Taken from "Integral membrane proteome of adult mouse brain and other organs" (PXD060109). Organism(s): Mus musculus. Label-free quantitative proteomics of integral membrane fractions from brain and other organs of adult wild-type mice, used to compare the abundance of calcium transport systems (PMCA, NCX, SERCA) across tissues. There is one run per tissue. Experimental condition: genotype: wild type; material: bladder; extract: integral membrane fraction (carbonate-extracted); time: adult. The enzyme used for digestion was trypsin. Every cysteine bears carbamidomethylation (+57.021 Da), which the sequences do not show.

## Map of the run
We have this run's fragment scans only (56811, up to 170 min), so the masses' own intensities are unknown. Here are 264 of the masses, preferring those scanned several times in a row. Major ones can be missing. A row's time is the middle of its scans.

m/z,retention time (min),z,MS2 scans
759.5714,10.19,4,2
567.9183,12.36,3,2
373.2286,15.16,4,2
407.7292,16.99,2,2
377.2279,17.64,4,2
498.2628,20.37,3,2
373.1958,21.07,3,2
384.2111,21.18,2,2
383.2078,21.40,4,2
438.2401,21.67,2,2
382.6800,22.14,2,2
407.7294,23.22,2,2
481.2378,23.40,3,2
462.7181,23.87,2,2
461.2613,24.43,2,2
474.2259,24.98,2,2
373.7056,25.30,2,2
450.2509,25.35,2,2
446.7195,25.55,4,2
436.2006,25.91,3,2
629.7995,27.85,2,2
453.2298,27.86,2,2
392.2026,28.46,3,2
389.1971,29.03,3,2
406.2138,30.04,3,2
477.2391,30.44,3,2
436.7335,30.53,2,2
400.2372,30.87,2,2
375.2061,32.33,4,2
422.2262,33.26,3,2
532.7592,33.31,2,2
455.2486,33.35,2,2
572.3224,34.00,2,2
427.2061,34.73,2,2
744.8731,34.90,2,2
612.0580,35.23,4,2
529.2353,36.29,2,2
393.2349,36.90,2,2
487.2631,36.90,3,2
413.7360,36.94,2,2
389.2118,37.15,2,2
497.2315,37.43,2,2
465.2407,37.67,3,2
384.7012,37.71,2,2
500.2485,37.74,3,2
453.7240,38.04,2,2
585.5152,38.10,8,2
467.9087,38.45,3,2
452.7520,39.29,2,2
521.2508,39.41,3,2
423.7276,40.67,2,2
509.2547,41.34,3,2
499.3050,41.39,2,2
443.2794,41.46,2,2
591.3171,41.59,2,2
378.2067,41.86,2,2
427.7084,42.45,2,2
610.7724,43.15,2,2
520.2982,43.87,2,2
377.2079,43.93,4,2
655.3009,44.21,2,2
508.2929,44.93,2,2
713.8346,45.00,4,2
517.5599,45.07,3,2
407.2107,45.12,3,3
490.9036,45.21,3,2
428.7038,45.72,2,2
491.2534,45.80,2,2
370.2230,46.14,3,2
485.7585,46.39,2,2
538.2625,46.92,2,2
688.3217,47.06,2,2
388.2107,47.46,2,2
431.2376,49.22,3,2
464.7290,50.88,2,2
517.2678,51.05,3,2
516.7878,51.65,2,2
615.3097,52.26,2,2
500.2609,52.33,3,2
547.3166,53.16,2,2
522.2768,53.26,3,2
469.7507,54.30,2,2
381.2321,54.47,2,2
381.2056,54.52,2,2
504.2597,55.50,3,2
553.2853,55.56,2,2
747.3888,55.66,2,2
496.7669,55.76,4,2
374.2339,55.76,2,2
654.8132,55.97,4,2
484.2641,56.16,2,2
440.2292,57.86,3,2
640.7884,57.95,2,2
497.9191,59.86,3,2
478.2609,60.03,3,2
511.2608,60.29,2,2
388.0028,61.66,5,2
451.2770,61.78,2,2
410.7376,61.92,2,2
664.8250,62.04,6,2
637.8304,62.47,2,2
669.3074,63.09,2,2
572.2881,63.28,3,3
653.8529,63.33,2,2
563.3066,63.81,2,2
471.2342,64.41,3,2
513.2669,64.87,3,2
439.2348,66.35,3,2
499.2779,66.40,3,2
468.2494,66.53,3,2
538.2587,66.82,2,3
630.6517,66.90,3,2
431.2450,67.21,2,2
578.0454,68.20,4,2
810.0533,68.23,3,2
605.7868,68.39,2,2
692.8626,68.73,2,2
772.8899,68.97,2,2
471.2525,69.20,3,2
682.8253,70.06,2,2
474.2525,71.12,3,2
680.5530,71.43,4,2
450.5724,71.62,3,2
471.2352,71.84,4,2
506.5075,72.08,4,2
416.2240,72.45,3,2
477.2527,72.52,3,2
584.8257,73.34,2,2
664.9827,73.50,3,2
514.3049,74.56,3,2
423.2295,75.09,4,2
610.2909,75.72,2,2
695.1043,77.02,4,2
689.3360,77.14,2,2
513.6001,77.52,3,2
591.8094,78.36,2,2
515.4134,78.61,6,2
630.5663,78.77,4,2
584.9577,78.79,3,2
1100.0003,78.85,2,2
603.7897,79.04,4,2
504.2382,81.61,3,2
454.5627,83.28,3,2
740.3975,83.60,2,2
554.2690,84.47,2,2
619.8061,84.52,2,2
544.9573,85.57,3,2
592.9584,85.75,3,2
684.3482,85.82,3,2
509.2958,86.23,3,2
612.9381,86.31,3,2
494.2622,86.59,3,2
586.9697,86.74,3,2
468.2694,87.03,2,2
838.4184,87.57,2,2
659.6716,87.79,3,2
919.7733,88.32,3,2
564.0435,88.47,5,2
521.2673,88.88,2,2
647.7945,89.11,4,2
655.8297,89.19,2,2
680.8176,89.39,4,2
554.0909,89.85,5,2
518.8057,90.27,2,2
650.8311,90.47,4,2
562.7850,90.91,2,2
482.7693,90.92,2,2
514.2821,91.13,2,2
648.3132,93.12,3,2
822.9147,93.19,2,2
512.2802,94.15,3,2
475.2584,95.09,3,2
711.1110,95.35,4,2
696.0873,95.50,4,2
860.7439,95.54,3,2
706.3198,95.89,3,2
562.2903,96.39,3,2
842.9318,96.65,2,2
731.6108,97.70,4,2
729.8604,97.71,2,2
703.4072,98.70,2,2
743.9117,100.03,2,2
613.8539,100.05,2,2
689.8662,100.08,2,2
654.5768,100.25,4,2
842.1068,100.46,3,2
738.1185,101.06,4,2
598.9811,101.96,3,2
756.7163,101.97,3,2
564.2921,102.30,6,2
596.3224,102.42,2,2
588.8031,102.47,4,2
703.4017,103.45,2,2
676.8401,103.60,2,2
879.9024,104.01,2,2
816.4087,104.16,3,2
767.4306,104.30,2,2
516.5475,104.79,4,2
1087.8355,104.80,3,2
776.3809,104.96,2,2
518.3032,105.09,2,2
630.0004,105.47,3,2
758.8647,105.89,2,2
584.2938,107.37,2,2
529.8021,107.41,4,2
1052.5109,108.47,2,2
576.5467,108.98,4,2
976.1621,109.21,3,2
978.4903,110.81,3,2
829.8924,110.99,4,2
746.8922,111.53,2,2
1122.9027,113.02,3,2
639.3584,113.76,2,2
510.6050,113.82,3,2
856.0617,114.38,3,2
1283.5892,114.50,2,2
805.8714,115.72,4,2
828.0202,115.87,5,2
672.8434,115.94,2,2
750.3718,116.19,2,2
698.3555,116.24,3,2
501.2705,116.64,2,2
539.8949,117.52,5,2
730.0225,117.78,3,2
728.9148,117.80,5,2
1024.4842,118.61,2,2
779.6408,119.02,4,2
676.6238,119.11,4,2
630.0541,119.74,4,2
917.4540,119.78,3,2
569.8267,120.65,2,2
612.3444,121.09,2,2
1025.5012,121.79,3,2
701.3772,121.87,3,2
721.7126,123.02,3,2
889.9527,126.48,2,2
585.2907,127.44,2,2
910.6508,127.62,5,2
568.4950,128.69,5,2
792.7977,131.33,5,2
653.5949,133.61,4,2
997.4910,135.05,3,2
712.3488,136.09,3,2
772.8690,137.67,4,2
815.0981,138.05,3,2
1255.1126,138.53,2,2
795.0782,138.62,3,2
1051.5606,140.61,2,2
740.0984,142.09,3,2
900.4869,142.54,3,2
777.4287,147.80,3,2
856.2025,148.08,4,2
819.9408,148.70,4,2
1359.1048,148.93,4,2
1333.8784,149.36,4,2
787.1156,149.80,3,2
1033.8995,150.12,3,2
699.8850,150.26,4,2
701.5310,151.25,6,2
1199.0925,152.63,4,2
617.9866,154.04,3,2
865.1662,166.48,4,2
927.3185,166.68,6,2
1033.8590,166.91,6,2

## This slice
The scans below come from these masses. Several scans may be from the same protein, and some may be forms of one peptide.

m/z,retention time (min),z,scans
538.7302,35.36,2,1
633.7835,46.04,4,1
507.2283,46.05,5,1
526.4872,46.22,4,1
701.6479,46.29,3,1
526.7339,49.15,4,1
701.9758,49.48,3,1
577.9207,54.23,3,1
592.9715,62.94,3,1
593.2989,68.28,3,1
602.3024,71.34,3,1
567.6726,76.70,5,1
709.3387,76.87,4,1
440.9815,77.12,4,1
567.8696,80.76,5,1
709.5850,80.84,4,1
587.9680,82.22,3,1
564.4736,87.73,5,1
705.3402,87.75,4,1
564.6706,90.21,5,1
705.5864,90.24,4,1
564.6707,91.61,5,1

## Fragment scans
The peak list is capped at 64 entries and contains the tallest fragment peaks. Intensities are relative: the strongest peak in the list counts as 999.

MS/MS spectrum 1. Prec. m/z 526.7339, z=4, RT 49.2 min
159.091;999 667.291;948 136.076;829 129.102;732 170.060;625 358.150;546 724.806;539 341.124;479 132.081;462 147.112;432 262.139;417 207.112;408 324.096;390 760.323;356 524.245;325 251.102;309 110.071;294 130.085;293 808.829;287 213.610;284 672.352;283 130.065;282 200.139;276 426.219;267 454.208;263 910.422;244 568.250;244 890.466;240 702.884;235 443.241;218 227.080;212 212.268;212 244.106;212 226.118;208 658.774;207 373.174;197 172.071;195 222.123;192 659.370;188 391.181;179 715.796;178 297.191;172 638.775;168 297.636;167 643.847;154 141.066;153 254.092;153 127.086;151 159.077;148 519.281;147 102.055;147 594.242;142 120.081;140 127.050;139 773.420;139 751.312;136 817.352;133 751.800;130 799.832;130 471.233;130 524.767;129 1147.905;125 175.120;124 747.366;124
Peak labels: 147.112 -> y1, 262.139 -> y2, 391.181 -> y3, 519.281 -> y4, 747.366 -> y6, 910.422 -> y7, 524.245 -> y8^2+, 638.775 -> y10^2+, 667.291 -> y11^2+, 724.806 -> y12^2+, 760.323 -> y13^2+, 817.352 -> y14^2+, 244.106 -> b2, 358.150 -> b3, 471.233 -> b4, 129.102 -> y1-H2O, 130.085 -> y1-NH3, 373.174 -> y3-H2O, 658.774 -> y11-NH3^2+, 715.796 -> y12-H2O^2+, 751.312 -> y13-H2O^2+, 751.800 -> y13-NH3^2+, 808.829 -> y14-NH3^2+, 341.124 -> b3-NH3, 454.208 -> b4-NH3, 568.250 -> b5-NH3, 443.241 -> a4, 172.071 -> int GN, 102.055 -> immonium E, 110.071 -> immonium H, 136.076 -> immonium Y, 159.091 -> immonium W
Proposed sequence: WGNINAN[Deamidated]GNDHYNNKEDK
Assignment confidence: 99%
From: Prostatic spermine-binding protein (Sbp, P15501)

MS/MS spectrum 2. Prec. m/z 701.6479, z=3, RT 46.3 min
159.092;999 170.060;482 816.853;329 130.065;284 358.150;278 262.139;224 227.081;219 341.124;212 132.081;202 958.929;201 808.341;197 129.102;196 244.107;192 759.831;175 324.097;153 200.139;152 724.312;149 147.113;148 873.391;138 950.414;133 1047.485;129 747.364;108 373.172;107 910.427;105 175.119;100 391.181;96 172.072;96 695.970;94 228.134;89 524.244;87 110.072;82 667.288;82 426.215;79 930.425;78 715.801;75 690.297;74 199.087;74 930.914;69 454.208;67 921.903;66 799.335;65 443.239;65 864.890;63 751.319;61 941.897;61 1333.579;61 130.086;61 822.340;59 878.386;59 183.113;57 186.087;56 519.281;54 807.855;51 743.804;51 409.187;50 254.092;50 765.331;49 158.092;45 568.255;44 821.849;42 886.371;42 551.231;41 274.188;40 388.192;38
Relative to scan 1, the neutral mass is about 0.98 Da lighter. The peaks in common include scan 1's y1, y2, y3, y4, y6, y7, y8^2+ and y11^2+. Moved by the same mass, divided by the ion's charge: scan 1's y12^2+ to 724.312, y13^2+ to 759.831, y14^2+ to 816.853.
Peak labels: 147.113 -> y1, 262.139 -> y2, 391.181 -> y3, 519.281 -> y4, 747.364 -> y6, 910.427 -> y7, 1047.485 -> y8, 524.244 -> y8^2+, 1333.579 -> y11, 667.288 -> y11^2+, 724.312 -> y12^2+, 759.831 -> y13^2+, 816.853 -> y14^2+, 873.391 -> y15^2+, 930.425 -> y16^2+, 958.929 -> y17^2+, 244.107 -> b2, 358.150 -> b3, 129.102 -> y1-H2O, 130.086 -> y1-NH3, 373.172 -> y3-H2O, 715.801 -> y12-NH3^2+, 751.319 -> y13-NH3^2+, 807.855 -> y14-H2O^2+, 808.341 -> y14-NH3^2+, 864.890 -> y15-NH3^2+, 921.903 -> y16-NH3^2+, 950.414 -> y17-NH3^2+, 341.124 -> b3-NH3, 454.208 -> b4-NH3, 568.255 -> b5-NH3, 695.970 -> precursor-NH3^3+, 158.092 -> int NA-CO, 172.072 -> int GN, 186.087 -> int NA, 200.139 -> int NI-CO, 228.134 -> int NI, 110.072 -> immonium H, 159.092 -> immonium W
Proposed sequence: WGNINANGNDHYNNKEDK
Assignment confidence: 99%
From: Prostatic spermine-binding protein (Sbp, P15501)

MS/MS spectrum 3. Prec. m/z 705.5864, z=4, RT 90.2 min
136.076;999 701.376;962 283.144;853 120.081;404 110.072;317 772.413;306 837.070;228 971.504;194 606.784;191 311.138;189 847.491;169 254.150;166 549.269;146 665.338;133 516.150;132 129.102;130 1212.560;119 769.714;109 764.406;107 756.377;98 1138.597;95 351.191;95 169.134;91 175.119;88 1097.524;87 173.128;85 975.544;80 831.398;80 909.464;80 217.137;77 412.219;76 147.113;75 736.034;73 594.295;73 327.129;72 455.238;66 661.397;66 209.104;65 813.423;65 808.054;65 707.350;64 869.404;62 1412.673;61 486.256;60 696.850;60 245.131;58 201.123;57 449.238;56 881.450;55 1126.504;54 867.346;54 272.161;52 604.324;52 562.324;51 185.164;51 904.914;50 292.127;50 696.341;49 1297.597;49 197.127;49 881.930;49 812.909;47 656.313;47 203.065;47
Peak labels: 175.119 -> y1, 604.324 -> y5, 701.376 -> y6, 351.191 -> y6^2+, 772.413 -> y7, 909.464 -> y8, 455.238 -> y8^2+, 1097.524 -> y10, 549.269 -> y10^2+, 1212.560 -> y11, 606.784 -> y11^2+, 656.313 -> y12^2+, 1412.673 -> y13, 756.377 -> y14^2+, 812.909 -> y15^2+, 881.450 -> y16^2+, 736.034 -> y21^3+, 769.714 -> y22^3+, 808.054 -> y23^3+, 837.070 -> y24^3+, 311.138 -> b2, 283.144 -> a2, 173.128 -> int VT-CO, 201.123 -> int VT, 203.065 -> int SD, 209.104 -> int HA, 110.072 -> immonium H, 120.081 -> immonium F, 136.076 -> immonium Y
Proposed sequence: YFSDTGGSDKHLVTVN[Deamidated]GMHAPGLCVR
Assignment confidence: 99%
From: Prostatic spermine-binding protein (Sbp, P15501)

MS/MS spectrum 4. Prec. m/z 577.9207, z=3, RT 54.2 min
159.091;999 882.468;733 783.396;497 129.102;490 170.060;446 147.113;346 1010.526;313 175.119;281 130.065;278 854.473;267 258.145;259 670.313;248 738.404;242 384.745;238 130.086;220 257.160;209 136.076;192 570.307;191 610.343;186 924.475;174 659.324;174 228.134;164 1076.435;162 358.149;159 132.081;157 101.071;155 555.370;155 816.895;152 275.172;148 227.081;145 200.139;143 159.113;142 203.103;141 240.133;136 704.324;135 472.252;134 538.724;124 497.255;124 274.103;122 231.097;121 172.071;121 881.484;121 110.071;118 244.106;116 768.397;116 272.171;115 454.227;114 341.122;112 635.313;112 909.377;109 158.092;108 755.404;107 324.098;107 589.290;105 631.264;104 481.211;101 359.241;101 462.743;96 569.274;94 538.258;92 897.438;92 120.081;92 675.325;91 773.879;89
Compared with scan 1, the neutral mass is about 372.17 Da lighter. The peaks in common include that scan's b2, b3 and y1. Shifted by that mass, divided by the ion's charge: that scan's y7 to 538.258 (y4 here), y11^2+ to 481.211 (y8^2+ here), y12^2+ to 538.724 (y9^2+ here), y14^2+ to 631.264 (y11^2+ here).
Peak labels: 147.113 -> y1, 538.258 -> y4, 675.325 -> y5, 481.211 -> y8^2+, 1076.435 -> y9, 538.724 -> y9^2+, 631.264 -> y11^2+, 244.106 -> b2, 358.149 -> b3, 129.102 -> y1-H2O, 130.086 -> y1-NH3, 341.122 -> b3-NH3, 110.071 -> immonium H, 136.076 -> immonium Y, 159.091 -> immonium W
Proposed sequence: WGNINAN[Deamidated]GNDHYNNK
Assignment confidence: 98%
From: Prostatic spermine-binding protein (Sbp, P15501)

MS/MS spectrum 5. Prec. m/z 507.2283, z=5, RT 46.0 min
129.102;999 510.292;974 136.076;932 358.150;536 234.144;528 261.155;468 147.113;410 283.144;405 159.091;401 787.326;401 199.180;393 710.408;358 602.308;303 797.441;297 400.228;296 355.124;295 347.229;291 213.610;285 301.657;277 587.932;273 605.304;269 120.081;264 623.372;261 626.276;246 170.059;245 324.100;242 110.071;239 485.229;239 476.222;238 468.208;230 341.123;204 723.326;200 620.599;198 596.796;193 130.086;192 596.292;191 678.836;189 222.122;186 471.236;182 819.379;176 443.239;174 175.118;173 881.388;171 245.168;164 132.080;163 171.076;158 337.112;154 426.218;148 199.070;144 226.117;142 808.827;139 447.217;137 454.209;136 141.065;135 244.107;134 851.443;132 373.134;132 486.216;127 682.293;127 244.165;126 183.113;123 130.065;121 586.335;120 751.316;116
Against scan 1, the neutral mass is about 428.20 Da heavier. Recurring here: that scan's b2, b3, b4 and y1. Shifted by that mass, divided by the ion's charge: scan 1's y3 to 819.379 (y7 here), y11^2+ to 881.388 (y15^2+ here).
Peak labels: 147.113 -> y1, 261.155 -> y2, 447.217 -> y4, 819.379 -> y7, 881.388 -> y15^2+, 587.932 -> y15^3+, 626.276 -> y16^3+, 244.107 -> b2, 358.150 -> b3, 471.236 -> b4, 129.102 -> y1-H2O, 130.086 -> y1-NH3, 341.123 -> b3-NH3, 454.209 -> b4-NH3, 443.239 -> a4, 110.071 -> immonium H, 136.076 -> immonium Y, 159.091 -> immonium W
Proposed sequence: WGNINAN[Deamidated]GNDHYNNKEDKADNK
Assignment confidence: 70%
Competing matches: WGNIN[Deamidated]ANGNDHYNNKEDKADNK [10%]; none of these [20%]
From: Prostatic spermine-binding protein (Sbp, P15501)

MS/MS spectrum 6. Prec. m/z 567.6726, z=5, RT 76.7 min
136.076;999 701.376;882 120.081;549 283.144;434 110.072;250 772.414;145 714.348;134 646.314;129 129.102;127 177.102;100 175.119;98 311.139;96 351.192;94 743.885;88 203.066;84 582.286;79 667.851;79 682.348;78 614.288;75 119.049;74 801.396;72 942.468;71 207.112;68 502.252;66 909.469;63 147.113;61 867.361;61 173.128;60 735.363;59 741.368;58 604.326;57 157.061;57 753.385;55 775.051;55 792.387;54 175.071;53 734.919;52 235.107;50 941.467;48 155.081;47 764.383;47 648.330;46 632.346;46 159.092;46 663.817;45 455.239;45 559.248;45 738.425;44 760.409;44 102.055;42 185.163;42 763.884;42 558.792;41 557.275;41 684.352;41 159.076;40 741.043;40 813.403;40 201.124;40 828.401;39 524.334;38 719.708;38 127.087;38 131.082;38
Against scan 3, this peptide measures about 15.01 Da heavier. Recurring here: that scan's b2, y1, y5, y6, y6^2+, y7, y8 and y8^2+. Shifted by that mass, divided by the ion's charge: scan 3's y11^2+ to 614.288, y12^2+ to 663.817, y14^2+ to 763.884, y21^3+ to 741.043.
Peak labels: 175.119 -> y1, 604.326 -> y5, 701.376 -> y6, 351.192 -> y6^2+, 772.414 -> y7, 909.469 -> y8, 455.239 -> y8^2+, 557.275 -> y10^2+, 614.288 -> y11^2+, 663.817 -> y12^2+, 714.348 -> y13^2+, 763.884 -> y14^2+, 741.043 -> y21^3+, 311.139 -> b2, 684.352 -> y6-NH3, 582.286 -> y11-CH4SO^2+, 682.348 -> y13-CH4SO^2+, 283.144 -> a2, 127.087 -> int PG-CO, 131.082 -> int TG-CO, 155.081 -> int PG, 159.076 -> int TG, 173.128 -> int VT-CO, 175.071 -> int SD-CO, 201.124 -> int VT, 203.066 -> int SD, 207.112 -> int FS-CO, 235.107 -> int FS, 110.072 -> immonium H, 120.081 -> immonium F, 136.076 -> immonium Y, 764.383 -> y14^2+ 13C
Proposed sequence: YFSDTGGSDKHLVTVNGM[Oxidation]HAPGLCVR
Assignment confidence: 90%
From: Prostatic spermine-binding protein (Sbp, P15501)

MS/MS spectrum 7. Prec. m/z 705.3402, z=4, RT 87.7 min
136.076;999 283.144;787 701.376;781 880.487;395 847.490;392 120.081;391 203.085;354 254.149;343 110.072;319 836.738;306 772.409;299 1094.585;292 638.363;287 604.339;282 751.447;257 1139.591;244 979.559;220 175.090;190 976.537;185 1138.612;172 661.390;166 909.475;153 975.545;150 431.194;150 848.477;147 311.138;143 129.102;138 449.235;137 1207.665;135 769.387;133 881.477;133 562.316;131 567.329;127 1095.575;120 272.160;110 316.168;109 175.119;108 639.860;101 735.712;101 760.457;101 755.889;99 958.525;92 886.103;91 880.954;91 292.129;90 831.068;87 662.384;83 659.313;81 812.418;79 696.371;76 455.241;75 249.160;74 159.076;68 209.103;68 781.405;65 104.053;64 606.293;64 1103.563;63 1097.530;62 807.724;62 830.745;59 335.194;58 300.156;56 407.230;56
Compared with scan 3, the neutral mass is about 0.98 Da lighter. Shared peaks include that scan's b2, y1, y6, y7, y8, y8^2+ and y10. Moved by the same mass, divided by the ion's charge: scan 3's y11^2+ to 606.293, y14^2+ to 755.889, y15^2+ to 812.418, y16^2+ to 880.954, y21^3+ to 735.712.
Peak labels: 175.119 -> y1, 701.376 -> y6, 772.409 -> y7, 909.475 -> y8, 455.241 -> y8^2+, 1097.530 -> y10, 606.293 -> y11^2+, 755.889 -> y14^2+, 812.418 -> y15^2+, 880.954 -> y16^2+, 735.712 -> y21^3+, 769.387 -> y22^3+, 807.724 -> y23^3+, 836.738 -> y24^3+, 311.138 -> b2, 209.103 -> y3-NH3^2+, 283.144 -> a2, 159.076 -> int TG, 104.053 -> immonium M, 110.072 -> immonium H, 120.081 -> immonium F, 136.076 -> immonium Y
Proposed sequence: YFSDTGGSDKHLVTVNGMHAPGLCVR
Assignment confidence: 99%
From: Prostatic spermine-binding protein (Sbp, P15501)
Probably co-isolated: MALDVEIATYRK (2+, m/z 705.38): 203.085 -> b2, 316.168 -> b3, 431.194 -> b4, 638.363 -> y5, 751.447 -> y6, 880.487 -> y7, 979.559 -> y8, 1094.585 -> y9, 1207.665 -> y10

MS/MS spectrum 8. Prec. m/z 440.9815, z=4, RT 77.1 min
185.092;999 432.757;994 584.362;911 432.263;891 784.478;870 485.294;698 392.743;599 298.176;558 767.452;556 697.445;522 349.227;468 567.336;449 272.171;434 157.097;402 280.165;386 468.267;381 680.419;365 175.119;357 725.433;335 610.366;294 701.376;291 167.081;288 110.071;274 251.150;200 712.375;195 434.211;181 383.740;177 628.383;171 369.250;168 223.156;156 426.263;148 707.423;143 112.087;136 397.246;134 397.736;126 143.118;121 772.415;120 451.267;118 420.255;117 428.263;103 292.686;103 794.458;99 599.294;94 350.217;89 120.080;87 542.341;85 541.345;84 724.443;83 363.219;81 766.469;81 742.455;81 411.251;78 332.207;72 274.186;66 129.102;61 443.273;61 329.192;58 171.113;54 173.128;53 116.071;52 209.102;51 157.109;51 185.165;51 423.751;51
Compared with scan 7, this peptide measures about 1057.43 Da lighter. Recurring here: that scan's y1, y6 and y7.
Peak labels: 175.119 -> y1, 274.186 -> y2, 701.376 -> y6, 772.415 -> y7, 251.150 -> b2, 350.217 -> b3, 451.267 -> b4, 157.109 -> y1-H2O, 209.102 -> y3-NH3^2+, 332.207 -> b3-H2O, 599.294 -> b12-NH3^2+, 223.156 -> a2, 110.071 -> immonium H, 112.087 -> immonium R-NH3
Proposed sequence: HLVTVNGMHAPGLCVR
Assignment confidence: 90%
From: Prostatic spermine-binding protein (Sbp, P15501)

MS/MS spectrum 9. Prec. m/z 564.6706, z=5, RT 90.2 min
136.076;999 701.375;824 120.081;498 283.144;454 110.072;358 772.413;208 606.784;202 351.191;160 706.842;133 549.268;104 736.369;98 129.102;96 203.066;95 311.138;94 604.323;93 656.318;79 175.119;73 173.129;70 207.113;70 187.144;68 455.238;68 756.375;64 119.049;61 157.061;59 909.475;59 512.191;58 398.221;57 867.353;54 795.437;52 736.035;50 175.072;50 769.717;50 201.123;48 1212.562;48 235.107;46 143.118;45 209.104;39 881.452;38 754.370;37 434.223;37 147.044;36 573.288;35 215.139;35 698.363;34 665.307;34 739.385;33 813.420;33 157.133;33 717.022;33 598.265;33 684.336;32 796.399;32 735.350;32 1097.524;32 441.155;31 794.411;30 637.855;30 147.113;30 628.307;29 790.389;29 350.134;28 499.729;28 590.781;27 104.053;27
The same neutral mass as scan 3, in a different charge state and at about the same time. Shared peaks include that scan's y10^2+, y11, y11^2+, y12^2+, y14^2+, y16^2+, y21^3+ and y22^3+.
Peak labels: 175.119 -> y1, 434.223 -> y3, 604.323 -> y5, 701.375 -> y6, 351.191 -> y6^2+, 772.413 -> y7, 909.475 -> y8, 455.238 -> y8^2+, 1097.524 -> y10, 549.268 -> y10^2+, 1212.562 -> y11, 606.784 -> y11^2+, 656.318 -> y12^2+, 706.842 -> y13^2+, 756.375 -> y14^2+, 881.452 -> y16^2+, 717.022 -> y20^3+, 736.035 -> y21^3+, 769.717 -> y22^3+, 311.138 -> b2, 283.144 -> a2, 173.129 -> int VT-CO, 175.072 -> int SD-CO, 201.123 -> int VT, 203.066 -> int SD, 207.113 -> int FS-CO, 209.104 -> int HA, 235.107 -> int FS, 350.134 -> int FSD, 441.155 -> int N[Deamidated]GMH, 104.053 -> immonium M, 110.072 -> immonium H, 120.081 -> immonium F, 136.076 -> immonium Y, 736.369 -> y21^3+ 13C
Proposed sequence: YFSDTGGSDKHLVTVN[Deamidated]GMHAPGLCVR
Assignment confidence: 99%
From: Prostatic spermine-binding protein (Sbp, P15501)

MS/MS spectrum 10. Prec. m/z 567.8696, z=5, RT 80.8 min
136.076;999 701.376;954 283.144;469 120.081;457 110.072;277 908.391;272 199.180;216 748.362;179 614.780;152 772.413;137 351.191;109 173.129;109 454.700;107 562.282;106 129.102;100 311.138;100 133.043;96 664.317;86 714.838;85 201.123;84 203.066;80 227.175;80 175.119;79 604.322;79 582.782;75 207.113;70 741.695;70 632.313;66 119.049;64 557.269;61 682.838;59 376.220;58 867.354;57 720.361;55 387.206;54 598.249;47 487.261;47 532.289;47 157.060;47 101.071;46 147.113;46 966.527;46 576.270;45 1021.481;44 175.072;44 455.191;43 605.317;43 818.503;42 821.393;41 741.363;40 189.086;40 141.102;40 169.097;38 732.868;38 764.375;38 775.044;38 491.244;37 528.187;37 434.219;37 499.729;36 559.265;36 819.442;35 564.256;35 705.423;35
Relative to scan 6, this peptide measures about 0.99 Da heavier. Recurring here: that scan's b2, y1, y5, y6, y6^2+, y7 and y10^2+. Moved by the same mass, divided by the ion's charge: that scan's y11^2+ to 614.780, y12^2+ to 664.317, y13^2+ to 714.838, y14^2+ to 764.375, y21^3+ to 741.363.
Peak labels: 175.119 -> y1, 434.219 -> y3, 604.322 -> y5, 701.376 -> y6, 351.191 -> y6^2+, 772.413 -> y7, 557.269 -> y10^2+, 614.780 -> y11^2+, 664.317 -> y12^2+, 714.838 -> y13^2+, 764.375 -> y14^2+, 741.363 -> y21^3+, 775.044 -> y22^3+, 311.138 -> b2, 598.249 -> b11^2+, 582.782 -> y11-CH4SO^2+, 632.313 -> y12-CH4SO^2+, 682.838 -> y13-CH4SO^2+, 283.144 -> a2, 141.102 -> int AP-CO, 169.097 -> int AP, 173.129 -> int VT-CO, 175.072 -> int SD-CO, 201.123 -> int VT, 203.066 -> int SD, 110.072 -> immonium H, 120.081 -> immonium F, 133.043 -> immonium C(cam), 136.076 -> immonium Y, 741.695 -> y21^3+ 13C
Proposed sequence: YFSDTGGSDKHLVTVN[Deamidated]GM[Oxidation]HAPGLCVR
Assignment confidence: 90%
Competing matches: YFSDTGGSDKHLVTVN[Deamidated]GMH[Oxidation]APGLCVR [5%]
From: Prostatic spermine-binding protein (Sbp, P15501)

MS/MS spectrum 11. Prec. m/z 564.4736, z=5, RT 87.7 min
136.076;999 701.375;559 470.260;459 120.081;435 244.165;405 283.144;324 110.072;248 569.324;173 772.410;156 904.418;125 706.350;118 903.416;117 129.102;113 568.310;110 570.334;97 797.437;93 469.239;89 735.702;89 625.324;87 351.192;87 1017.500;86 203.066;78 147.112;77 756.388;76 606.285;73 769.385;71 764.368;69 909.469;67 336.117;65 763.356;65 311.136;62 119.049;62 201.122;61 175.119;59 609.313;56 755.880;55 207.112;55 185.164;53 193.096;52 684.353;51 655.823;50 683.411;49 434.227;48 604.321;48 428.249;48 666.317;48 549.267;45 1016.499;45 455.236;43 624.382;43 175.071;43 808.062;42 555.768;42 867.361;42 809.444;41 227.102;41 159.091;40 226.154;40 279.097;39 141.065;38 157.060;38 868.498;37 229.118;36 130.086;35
The same neutral mass as scan 7, at another charge and at about the same time. Shared peaks include that scan's y6, y7, y8, y8^2+, y11^2+, y14^2+, y21^3+ and y22^3+.
Peak labels: 175.119 -> y1, 604.321 -> y5, 701.375 -> y6, 351.192 -> y6^2+, 772.410 -> y7, 909.469 -> y8, 455.236 -> y8^2+, 549.267 -> y10^2+, 606.285 -> y11^2+, 655.823 -> y12^2+, 706.350 -> y13^2+, 755.880 -> y14^2+, 735.702 -> y21^3+, 769.385 -> y22^3+, 311.136 -> b2, 684.353 -> y6-NH3, 283.144 -> a2, 175.071 -> int SD-CO, 201.122 -> int VT, 203.066 -> int SD, 110.072 -> immonium H, 120.081 -> immonium F, 136.076 -> immonium Y, 756.388 -> y14^2+ 13C
Proposed sequence: YFSDTGGSDKHLVTVNGMHAPGLCVR
Assignment confidence: 99%
From: Prostatic spermine-binding protein (Sbp, P15501)

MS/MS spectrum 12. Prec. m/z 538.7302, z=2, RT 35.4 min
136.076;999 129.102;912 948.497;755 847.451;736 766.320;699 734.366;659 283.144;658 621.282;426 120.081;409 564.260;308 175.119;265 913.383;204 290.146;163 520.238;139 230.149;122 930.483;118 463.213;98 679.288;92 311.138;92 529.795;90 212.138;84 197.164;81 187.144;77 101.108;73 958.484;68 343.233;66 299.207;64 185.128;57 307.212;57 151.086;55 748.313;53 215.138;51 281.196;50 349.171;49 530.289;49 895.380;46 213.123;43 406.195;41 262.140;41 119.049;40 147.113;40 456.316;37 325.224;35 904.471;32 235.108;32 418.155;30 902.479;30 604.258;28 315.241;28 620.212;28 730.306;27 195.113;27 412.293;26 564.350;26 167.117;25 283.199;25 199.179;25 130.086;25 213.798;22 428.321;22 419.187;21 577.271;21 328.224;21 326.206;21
Peak labels: 147.113 -> y1, 262.140 -> y2, 349.171 -> y3, 406.195 -> y4, 463.213 -> y5, 564.260 -> y6, 679.288 -> y7, 766.320 -> y8, 913.383 -> y9, 311.138 -> b2, 129.102 -> y1-H2O, 130.086 -> y1-NH3, 748.313 -> y8-H2O, 895.380 -> y9-H2O, 283.144 -> a2, 101.108 -> immonium K, 120.081 -> immonium F, 136.076 -> immonium Y
Proposed sequence: YFSDTGGSDK
Assignment confidence: 99%
From: Prostatic spermine-binding protein (Sbp, P15501)

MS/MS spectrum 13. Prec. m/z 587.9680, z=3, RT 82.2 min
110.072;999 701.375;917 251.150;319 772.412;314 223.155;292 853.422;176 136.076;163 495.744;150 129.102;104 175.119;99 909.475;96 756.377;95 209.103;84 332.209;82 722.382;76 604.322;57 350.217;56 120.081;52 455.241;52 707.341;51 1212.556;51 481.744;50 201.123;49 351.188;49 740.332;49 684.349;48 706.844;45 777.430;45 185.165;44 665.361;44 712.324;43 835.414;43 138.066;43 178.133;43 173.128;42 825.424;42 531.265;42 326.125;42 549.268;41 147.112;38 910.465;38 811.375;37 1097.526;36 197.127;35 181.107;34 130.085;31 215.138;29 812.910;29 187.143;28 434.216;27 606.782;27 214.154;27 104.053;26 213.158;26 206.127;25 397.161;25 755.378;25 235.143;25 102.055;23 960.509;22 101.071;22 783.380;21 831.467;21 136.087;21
Compared with scan 8, the neutral mass is about 0.99 Da heavier. Recurring here: scan 8's b2, b3, y1, y6 and y7.
Peak labels: 175.119 -> y1, 434.216 -> y3, 604.322 -> y5, 701.375 -> y6, 351.188 -> y6^2+, 772.412 -> y7, 909.475 -> y8, 455.241 -> y8^2+, 1097.526 -> y10, 549.268 -> y10^2+, 1212.556 -> y11, 606.782 -> y11^2+, 706.844 -> y13^2+, 756.377 -> y14^2+, 812.910 -> y15^2+, 251.150 -> b2, 350.217 -> b3, 665.361 -> b6, 722.382 -> b7, 853.422 -> b8, 495.744 -> b9^2+, 531.265 -> b10^2+, 209.103 -> y3-NH3^2+, 684.349 -> y6-NH3, 755.378 -> y7-NH3, 332.209 -> b3-H2O, 835.414 -> b8-H2O, 223.155 -> a2, 825.424 -> a8, 173.128 -> int VT-CO, 185.165 -> int LV-CO, 201.123 -> int VT, 213.158 -> int LV, 326.125 -> int GMH, 104.053 -> immonium M, 110.072 -> immonium H, 707.341 -> y13^2+ 13C
Proposed sequence: HLVTVN[Deamidated]GMHAPGLCVR
Assignment confidence: 99%
From: Prostatic spermine-binding protein (Sbp, P15501)

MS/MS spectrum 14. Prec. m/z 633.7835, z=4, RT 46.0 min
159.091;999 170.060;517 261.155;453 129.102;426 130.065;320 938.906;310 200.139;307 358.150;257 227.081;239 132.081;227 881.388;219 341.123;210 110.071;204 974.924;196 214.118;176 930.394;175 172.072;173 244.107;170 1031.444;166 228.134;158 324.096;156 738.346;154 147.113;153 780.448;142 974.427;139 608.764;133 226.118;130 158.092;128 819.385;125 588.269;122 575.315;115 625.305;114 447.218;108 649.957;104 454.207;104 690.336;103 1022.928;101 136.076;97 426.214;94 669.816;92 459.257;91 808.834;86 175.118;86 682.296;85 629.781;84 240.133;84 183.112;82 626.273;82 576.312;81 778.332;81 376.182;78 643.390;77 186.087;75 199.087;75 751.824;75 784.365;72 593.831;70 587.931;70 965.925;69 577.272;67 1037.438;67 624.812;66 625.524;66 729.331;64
Compared with scan 1, this peptide measures about 428.20 Da heavier. The peaks in common include scan 1's b2, b3 and y1. Moved by the same mass, divided by the ion's charge: that scan's y2 to 690.336 (y6 here), y3 to 819.385 (y7 here), y8^2+ to 738.346 (y12^2+ here), y11^2+ to 881.388 (y15^2+ here), y12^2+ to 938.906 (y16^2+ here).
Peak labels: 147.113 -> y1, 261.155 -> y2, 376.182 -> y3, 447.218 -> y4, 575.315 -> y5, 690.336 -> y6, 819.385 -> y7, 669.816 -> y11^2+, 738.346 -> y12^2+, 881.388 -> y15^2+, 587.931 -> y15^3+, 938.906 -> y16^2+, 626.273 -> y16^3+, 974.427 -> y17^2+, 649.957 -> y17^3+, 1031.444 -> y18^2+, 244.107 -> b2, 358.150 -> b3, 129.102 -> y1-H2O, 930.394 -> y16-NH3^2+, 1022.928 -> y18-NH3^2+, 341.123 -> b3-NH3, 454.207 -> b4-NH3, 158.092 -> int NA-CO, 172.072 -> int GN, 186.087 -> int NA, 200.139 -> int KA, 228.134 -> int NI, 110.071 -> immonium H, 136.076 -> immonium Y, 159.091 -> immonium W, 588.269 -> y15^3+ 13C, 974.924 -> y17^2+ 13C
Proposed sequence: WGNINAN[Deamidated]GNDHYNNKEDKADNK
Assignment confidence: 95%
From: Prostatic spermine-binding protein (Sbp, P15501)

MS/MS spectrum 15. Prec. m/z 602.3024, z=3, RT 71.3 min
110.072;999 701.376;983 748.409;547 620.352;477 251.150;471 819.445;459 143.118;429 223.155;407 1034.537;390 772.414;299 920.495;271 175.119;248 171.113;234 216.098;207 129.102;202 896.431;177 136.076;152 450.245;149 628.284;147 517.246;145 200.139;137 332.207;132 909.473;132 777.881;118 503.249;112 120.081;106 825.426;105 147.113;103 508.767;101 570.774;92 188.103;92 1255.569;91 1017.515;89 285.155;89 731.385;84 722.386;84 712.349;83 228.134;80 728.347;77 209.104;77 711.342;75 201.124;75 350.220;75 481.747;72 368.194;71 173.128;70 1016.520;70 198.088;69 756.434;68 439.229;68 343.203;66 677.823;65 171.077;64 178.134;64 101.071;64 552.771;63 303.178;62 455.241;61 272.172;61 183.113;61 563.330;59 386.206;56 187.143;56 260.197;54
Peak labels: no ion series assigned
Proposed sequence: none found

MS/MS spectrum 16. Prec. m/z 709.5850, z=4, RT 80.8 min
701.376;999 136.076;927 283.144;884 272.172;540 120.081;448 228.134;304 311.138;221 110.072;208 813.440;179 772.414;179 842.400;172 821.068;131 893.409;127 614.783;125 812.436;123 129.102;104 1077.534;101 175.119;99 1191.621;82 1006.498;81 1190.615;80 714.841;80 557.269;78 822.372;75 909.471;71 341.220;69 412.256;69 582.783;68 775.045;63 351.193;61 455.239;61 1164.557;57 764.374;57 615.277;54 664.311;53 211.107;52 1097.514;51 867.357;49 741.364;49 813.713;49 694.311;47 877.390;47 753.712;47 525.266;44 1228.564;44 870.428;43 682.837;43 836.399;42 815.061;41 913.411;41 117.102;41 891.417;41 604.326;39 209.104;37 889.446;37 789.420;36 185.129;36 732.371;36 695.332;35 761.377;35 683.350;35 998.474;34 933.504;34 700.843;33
Same neutral mass as scan 10, at another charge and at about the same time. Shared peaks include that scan's y7, y10^2+, y11^2+, y12^2+, y13^2+, y14^2+, y21^3+ and y22^3+.
Peak labels: 175.119 -> y1, 604.326 -> y5, 701.376 -> y6, 351.193 -> y6^2+, 772.414 -> y7, 909.471 -> y8, 455.239 -> y8^2+, 557.269 -> y10^2+, 1228.564 -> y11, 614.783 -> y11^2+, 664.311 -> y12^2+, 714.841 -> y13^2+, 764.374 -> y14^2+, 889.446 -> y16^2+, 741.364 -> y21^3+, 775.045 -> y22^3+, 842.400 -> y24^3+, 891.417 -> y25^3+, 311.138 -> b2, 525.266 -> y10-CH4SO^2+, 1164.557 -> y11-CH4SO, 582.783 -> y11-CH4SO^2+, 682.837 -> y13-CH4SO^2+, 732.371 -> y14-CH4SO^2+, 695.332 -> b13-H2O^2+, 283.144 -> a2, 209.104 -> int HA, 110.072 -> immonium H, 120.081 -> immonium F, 136.076 -> immonium Y
Proposed sequence: YFSDTGGSDKHLVTVN[Deamidated]GM[Oxidation]HAPGLCVR
Assignment confidence: 99%
From: Prostatic spermine-binding protein (Sbp, P15501)

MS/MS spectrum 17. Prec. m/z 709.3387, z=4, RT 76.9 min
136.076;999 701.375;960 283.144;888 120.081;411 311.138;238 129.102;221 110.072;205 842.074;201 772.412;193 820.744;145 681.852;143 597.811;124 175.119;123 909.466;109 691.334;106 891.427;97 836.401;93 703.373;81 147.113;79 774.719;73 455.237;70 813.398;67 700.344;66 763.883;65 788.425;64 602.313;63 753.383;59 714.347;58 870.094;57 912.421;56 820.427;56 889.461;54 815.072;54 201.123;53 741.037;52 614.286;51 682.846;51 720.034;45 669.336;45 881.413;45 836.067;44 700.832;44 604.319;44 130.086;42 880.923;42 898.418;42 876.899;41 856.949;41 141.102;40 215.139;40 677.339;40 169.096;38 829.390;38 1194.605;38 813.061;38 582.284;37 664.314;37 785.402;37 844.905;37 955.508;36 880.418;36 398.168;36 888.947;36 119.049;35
The same neutral mass as scan 6, at another charge and at about the same time. The peaks in common include that scan's y6, y7, y8, y8^2+, y11^2+, y13^2+, y14^2+ and y21^3+.
Peak labels: 175.119 -> y1, 604.319 -> y5, 701.375 -> y6, 772.412 -> y7, 909.466 -> y8, 455.237 -> y8^2+, 614.286 -> y11^2+, 714.347 -> y13^2+, 763.883 -> y14^2+, 820.427 -> y15^2+, 888.947 -> y16^2+, 741.037 -> y21^3+, 774.719 -> y22^3+, 813.061 -> y23^3+, 842.074 -> y24^3+, 311.138 -> b2, 398.168 -> b3, 788.425 -> y15-CH4SO^2+, 856.949 -> y16-CH4SO^2+, 880.923 -> b17-H2O^2+, 881.413 -> b17-NH3^2+, 283.144 -> a2, 141.102 -> int AP-CO, 169.096 -> int AP, 201.123 -> int VT, 110.072 -> immonium H, 120.081 -> immonium F, 136.076 -> immonium Y, 813.398 -> y23^3+ 13C
Proposed sequence: YFSDTGGSDKHLVTVNGM[Oxidation]HAPGLCVR
Assignment confidence: 99%
From: Prostatic spermine-binding protein (Sbp, P15501)

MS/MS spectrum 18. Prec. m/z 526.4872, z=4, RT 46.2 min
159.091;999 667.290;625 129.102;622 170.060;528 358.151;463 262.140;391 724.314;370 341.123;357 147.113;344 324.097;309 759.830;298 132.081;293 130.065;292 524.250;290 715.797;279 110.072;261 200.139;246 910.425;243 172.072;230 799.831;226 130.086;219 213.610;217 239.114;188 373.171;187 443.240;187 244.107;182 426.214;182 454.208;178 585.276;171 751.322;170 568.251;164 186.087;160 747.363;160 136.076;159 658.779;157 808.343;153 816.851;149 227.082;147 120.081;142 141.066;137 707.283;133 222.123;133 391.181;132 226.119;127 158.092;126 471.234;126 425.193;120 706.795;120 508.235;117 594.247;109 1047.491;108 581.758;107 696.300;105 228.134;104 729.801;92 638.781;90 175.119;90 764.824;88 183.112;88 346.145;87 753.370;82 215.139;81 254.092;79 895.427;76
The same neutral mass as scan 2, at another charge and at about the same time. Shared peaks include scan 2's y6, y7, y8, y8^2+, y11^2+, y12^2+, y13^2+ and y14^2+.
Peak labels: 147.113 -> y1, 262.140 -> y2, 391.181 -> y3, 747.363 -> y6, 910.425 -> y7, 1047.491 -> y8, 524.250 -> y8^2+, 581.758 -> y9^2+, 638.781 -> y10^2+, 667.290 -> y11^2+, 724.314 -> y12^2+, 759.830 -> y13^2+, 816.851 -> y14^2+, 244.107 -> b2, 358.151 -> b3, 471.234 -> b4, 585.276 -> b5, 129.102 -> y1-H2O, 130.086 -> y1-NH3, 373.171 -> y3-H2O, 658.779 -> y11-NH3^2+, 715.797 -> y12-NH3^2+, 751.322 -> y13-NH3^2+, 808.343 -> y14-NH3^2+, 341.123 -> b3-NH3, 454.208 -> b4-NH3, 568.251 -> b5-NH3, 443.240 -> a4, 158.092 -> int NA-CO, 172.072 -> int GN, 186.087 -> int NA, 200.139 -> int NI-CO, 228.134 -> int NI, 110.072 -> immonium H, 136.076 -> immonium Y, 159.091 -> immonium W
Proposed sequence: WGNINANGNDHYNNKEDK
Assignment confidence: 99%
From: Prostatic spermine-binding protein (Sbp, P15501)

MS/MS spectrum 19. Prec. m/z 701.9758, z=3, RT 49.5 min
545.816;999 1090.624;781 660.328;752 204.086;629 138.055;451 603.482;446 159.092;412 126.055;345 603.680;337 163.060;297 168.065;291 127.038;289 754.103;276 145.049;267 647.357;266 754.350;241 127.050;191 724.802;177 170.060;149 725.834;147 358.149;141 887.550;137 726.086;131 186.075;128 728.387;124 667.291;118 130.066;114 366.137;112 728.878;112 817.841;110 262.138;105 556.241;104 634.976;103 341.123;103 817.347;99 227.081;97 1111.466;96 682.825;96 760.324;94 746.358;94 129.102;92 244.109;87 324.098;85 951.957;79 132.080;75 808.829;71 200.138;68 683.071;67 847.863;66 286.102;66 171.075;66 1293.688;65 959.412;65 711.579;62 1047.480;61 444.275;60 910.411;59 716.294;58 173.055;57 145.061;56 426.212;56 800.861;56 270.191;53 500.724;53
The same neutral mass as scan 1, in a different charge state and at about the same time. Shared peaks include that scan's b2, b3, y2, y7, y11^2+, y12^2+, y13^2+ and y14^2+.
Peak labels: 262.138 -> y2, 910.411 -> y7, 1047.480 -> y8, 667.291 -> y11^2+, 724.802 -> y12^2+, 760.324 -> y13^2+, 817.347 -> y14^2+, 959.412 -> y17^2+, 244.109 -> b2, 358.149 -> b3, 129.102 -> y1-H2O, 716.294 -> y12-NH3^2+, 808.829 -> y14-NH3^2+, 341.123 -> b3-NH3, 159.092 -> immonium W
Proposed sequence: WGNINAN[Deamidated]GNDHYNNKEDK
Assignment confidence: 85%
Competing matches: none of these [15%]
From: Prostatic spermine-binding protein (Sbp, P15501)

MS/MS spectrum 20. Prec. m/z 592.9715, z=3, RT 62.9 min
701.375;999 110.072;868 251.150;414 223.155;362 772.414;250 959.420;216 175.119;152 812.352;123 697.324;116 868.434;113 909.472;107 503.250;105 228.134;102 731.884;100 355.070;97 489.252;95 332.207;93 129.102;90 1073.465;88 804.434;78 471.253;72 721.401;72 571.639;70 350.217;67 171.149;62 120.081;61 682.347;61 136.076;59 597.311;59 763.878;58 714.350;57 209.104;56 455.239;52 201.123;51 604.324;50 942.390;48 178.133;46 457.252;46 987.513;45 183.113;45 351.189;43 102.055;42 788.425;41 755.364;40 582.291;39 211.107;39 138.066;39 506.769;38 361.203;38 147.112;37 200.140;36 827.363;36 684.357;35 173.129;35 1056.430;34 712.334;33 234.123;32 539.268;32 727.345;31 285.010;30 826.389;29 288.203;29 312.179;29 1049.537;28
Relative to scan 8, the neutral mass is about 16.00 Da heavier. The peaks in common include that scan's b2, b3, y1, y6 and y7.
Peak labels: 175.119 -> y1, 604.324 -> y5, 701.375 -> y6, 351.189 -> y6^2+, 772.414 -> y7, 909.472 -> y8, 455.239 -> y8^2+, 714.350 -> y13^2+, 763.878 -> y14^2+, 251.150 -> b2, 350.217 -> b3, 721.401 -> b7, 361.203 -> b7^2+, 868.434 -> b8, 503.250 -> b9^2+, 1049.537 -> y10-CH4SO, 682.347 -> y13-CH4SO^2+, 731.884 -> y14-CH4SO^2+, 755.364 -> y14-NH3^2+, 332.207 -> b3-H2O, 804.434 -> b8-CH4SO, 223.155 -> a2, 571.639 -> precursor-CH4SO^3+, 173.129 -> int VT-CO, 183.113 -> int VT-H2O, 201.123 -> int VT, 209.104 -> int HA, 110.072 -> immonium H
Proposed sequence: HLVTVNGM[Oxidation]HAPGLCVR
Assignment confidence: 99%
From: Prostatic spermine-binding protein (Sbp, P15501)
Probably co-isolated: INFDSNSAYR (2+, m/z 593.78): 228.134 -> b2, 697.324 -> y6, 812.352 -> y7, 959.420 -> y8, 1073.465 -> y9

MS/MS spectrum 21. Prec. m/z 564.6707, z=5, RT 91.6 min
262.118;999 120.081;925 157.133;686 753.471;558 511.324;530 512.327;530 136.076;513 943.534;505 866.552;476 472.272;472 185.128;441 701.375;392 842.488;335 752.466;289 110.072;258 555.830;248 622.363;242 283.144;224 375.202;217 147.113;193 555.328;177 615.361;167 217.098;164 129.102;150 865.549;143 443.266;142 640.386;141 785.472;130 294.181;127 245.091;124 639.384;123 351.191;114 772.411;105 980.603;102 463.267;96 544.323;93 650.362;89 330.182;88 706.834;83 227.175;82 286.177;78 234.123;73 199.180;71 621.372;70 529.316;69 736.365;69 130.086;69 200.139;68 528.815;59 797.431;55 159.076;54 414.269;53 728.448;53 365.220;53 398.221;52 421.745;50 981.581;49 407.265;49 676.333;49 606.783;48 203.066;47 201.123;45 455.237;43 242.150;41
The same precursor as scan 9. Recurring here: scan 9's y6, y6^2+, y7, y8^2+, y11^2+ and y13^2+.
Peak labels: 701.375 -> y6, 351.191 -> y6^2+, 772.411 -> y7, 455.237 -> y8^2+, 606.783 -> y11^2+, 706.834 -> y13^2+, 283.144 -> a2, 110.072 -> immonium H, 120.081 -> immonium F, 136.076 -> immonium Y
Proposed sequence: YFSDTGGSDKHLVTVN[Deamidated]GMHAPGLCVR
Assignment confidence: 50%
Competing matches: none of these [50%]
From: Prostatic spermine-binding protein (Sbp, P15501), if the peptide is right

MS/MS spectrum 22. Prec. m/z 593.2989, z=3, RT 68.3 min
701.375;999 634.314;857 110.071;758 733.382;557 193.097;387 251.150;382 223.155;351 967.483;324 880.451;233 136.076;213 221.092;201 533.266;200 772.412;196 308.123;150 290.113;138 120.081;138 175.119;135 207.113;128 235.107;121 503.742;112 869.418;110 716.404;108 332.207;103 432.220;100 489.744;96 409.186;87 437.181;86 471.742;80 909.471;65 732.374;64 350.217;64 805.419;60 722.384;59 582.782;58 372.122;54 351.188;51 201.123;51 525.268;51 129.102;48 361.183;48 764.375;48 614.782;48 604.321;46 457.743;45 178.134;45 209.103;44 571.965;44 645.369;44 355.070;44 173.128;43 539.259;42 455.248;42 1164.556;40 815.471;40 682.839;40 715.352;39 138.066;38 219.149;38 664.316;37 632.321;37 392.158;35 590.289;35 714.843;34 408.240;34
Against scan 20, this peptide measures about 0.98 Da heavier. Shared peaks include that scan's b2, b3, y1, y5, y6, y6^2+, y7 and y8. Moved by the same mass, divided by the ion's charge: that scan's b7 to 722.384, b8 to 869.418, b9^2+ to 503.742, y13^2+ to 714.843, y14^2+ to 764.375.
Peak labels: 175.119 -> y1, 604.321 -> y5, 701.375 -> y6, 351.188 -> y6^2+, 772.412 -> y7, 909.471 -> y8, 614.782 -> y11^2+, 664.316 -> y12^2+, 714.843 -> y13^2+, 764.375 -> y14^2+, 251.150 -> b2, 350.217 -> b3, 722.384 -> b7, 869.418 -> b8, 503.742 -> b9^2+, 539.259 -> b10^2+, 209.103 -> y3-NH3^2+, 1164.556 -> y11-CH4SO, 582.782 -> y11-CH4SO^2+, 632.321 -> y12-CH4SO^2+, 682.839 -> y13-CH4SO^2+, 732.374 -> y14-CH4SO^2+, 332.207 -> b3-H2O, 805.419 -> b8-CH4SO, 223.155 -> a2, 571.965 -> precursor-CH4SO^3+, 173.128 -> int VT-CO, 201.123 -> int VT, 110.071 -> immonium H
Proposed sequence: HLVTVN[Deamidated]GM[Oxidation]HAPGLCVR
Assignment confidence: 95%
From: Prostatic spermine-binding protein (Sbp, P15501)

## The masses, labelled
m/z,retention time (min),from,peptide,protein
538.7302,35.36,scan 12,YFSDTGGSDK,Sbp
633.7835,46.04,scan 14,WGNINAN[Deamidated]GNDHYNNKEDKADNK,Sbp
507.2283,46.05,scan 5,WGNINAN[Deamidated]GNDHYNNKEDKADNK (uncertain),Sbp
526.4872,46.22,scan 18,WGNINANGNDHYNNKEDK,Sbp
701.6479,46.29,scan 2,WGNINANGNDHYNNKEDK,Sbp
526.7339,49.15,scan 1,WGNINAN[Deamidated]GNDHYNNKEDK,Sbp
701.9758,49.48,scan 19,WGNINAN[Deamidated]GNDHYNNKEDK,Sbp
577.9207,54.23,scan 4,WGNINAN[Deamidated]GNDHYNNK,Sbp
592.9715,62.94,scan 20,HLVTVNGM[Oxidation]HAPGLCVR,Sbp
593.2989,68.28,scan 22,HLVTVN[Deamidated]GM[Oxidation]HAPGLCVR,Sbp
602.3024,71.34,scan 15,not assigned,-
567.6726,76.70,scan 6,YFSDTGGSDKHLVTVNGM[Oxidation]HAPGLCVR,Sbp
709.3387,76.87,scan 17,YFSDTGGSDKHLVTVNGM[Oxidation]HAPGLCVR,Sbp
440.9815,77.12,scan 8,HLVTVNGMHAPGLCVR,Sbp
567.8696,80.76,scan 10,YFSDTGGSDKHLVTVN[Deamidated]GM[Oxidation]HAPGLCVR (site uncertain),Sbp
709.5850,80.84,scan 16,YFSDTGGSDKHLVTVN[Deamidated]GM[Oxidation]HAPGLCVR,Sbp
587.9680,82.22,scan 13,HLVTVN[Deamidated]GMHAPGLCVR,Sbp
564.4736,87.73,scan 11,YFSDTGGSDKHLVTVNGMHAPGLCVR,Sbp
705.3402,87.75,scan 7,YFSDTGGSDKHLVTVNGMHAPGLCVR,Sbp
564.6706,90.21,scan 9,YFSDTGGSDKHLVTVN[Deamidated]GMHAPGLCVR,Sbp
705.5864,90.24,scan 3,YFSDTGGSDKHLVTVN[Deamidated]GMHAPGLCVR,Sbp
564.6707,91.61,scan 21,YFSDTGGSDKHLVTVN[Deamidated]GMHAPGLCVR (uncertain),"Sbp, if the peptide is right"

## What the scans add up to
- Scans 1, 2, 3, 4, 5, 6, 7, 8, 9, 10, 11, 12, 13, 14, 16, 17, 18, 19, 20 and 22: 6 peptides of Prostatic spermine-binding protein (Sbp, P15501). These scans cover residues 118-143 and 149-170 of its 199 residues. Scan 21 may belong here too.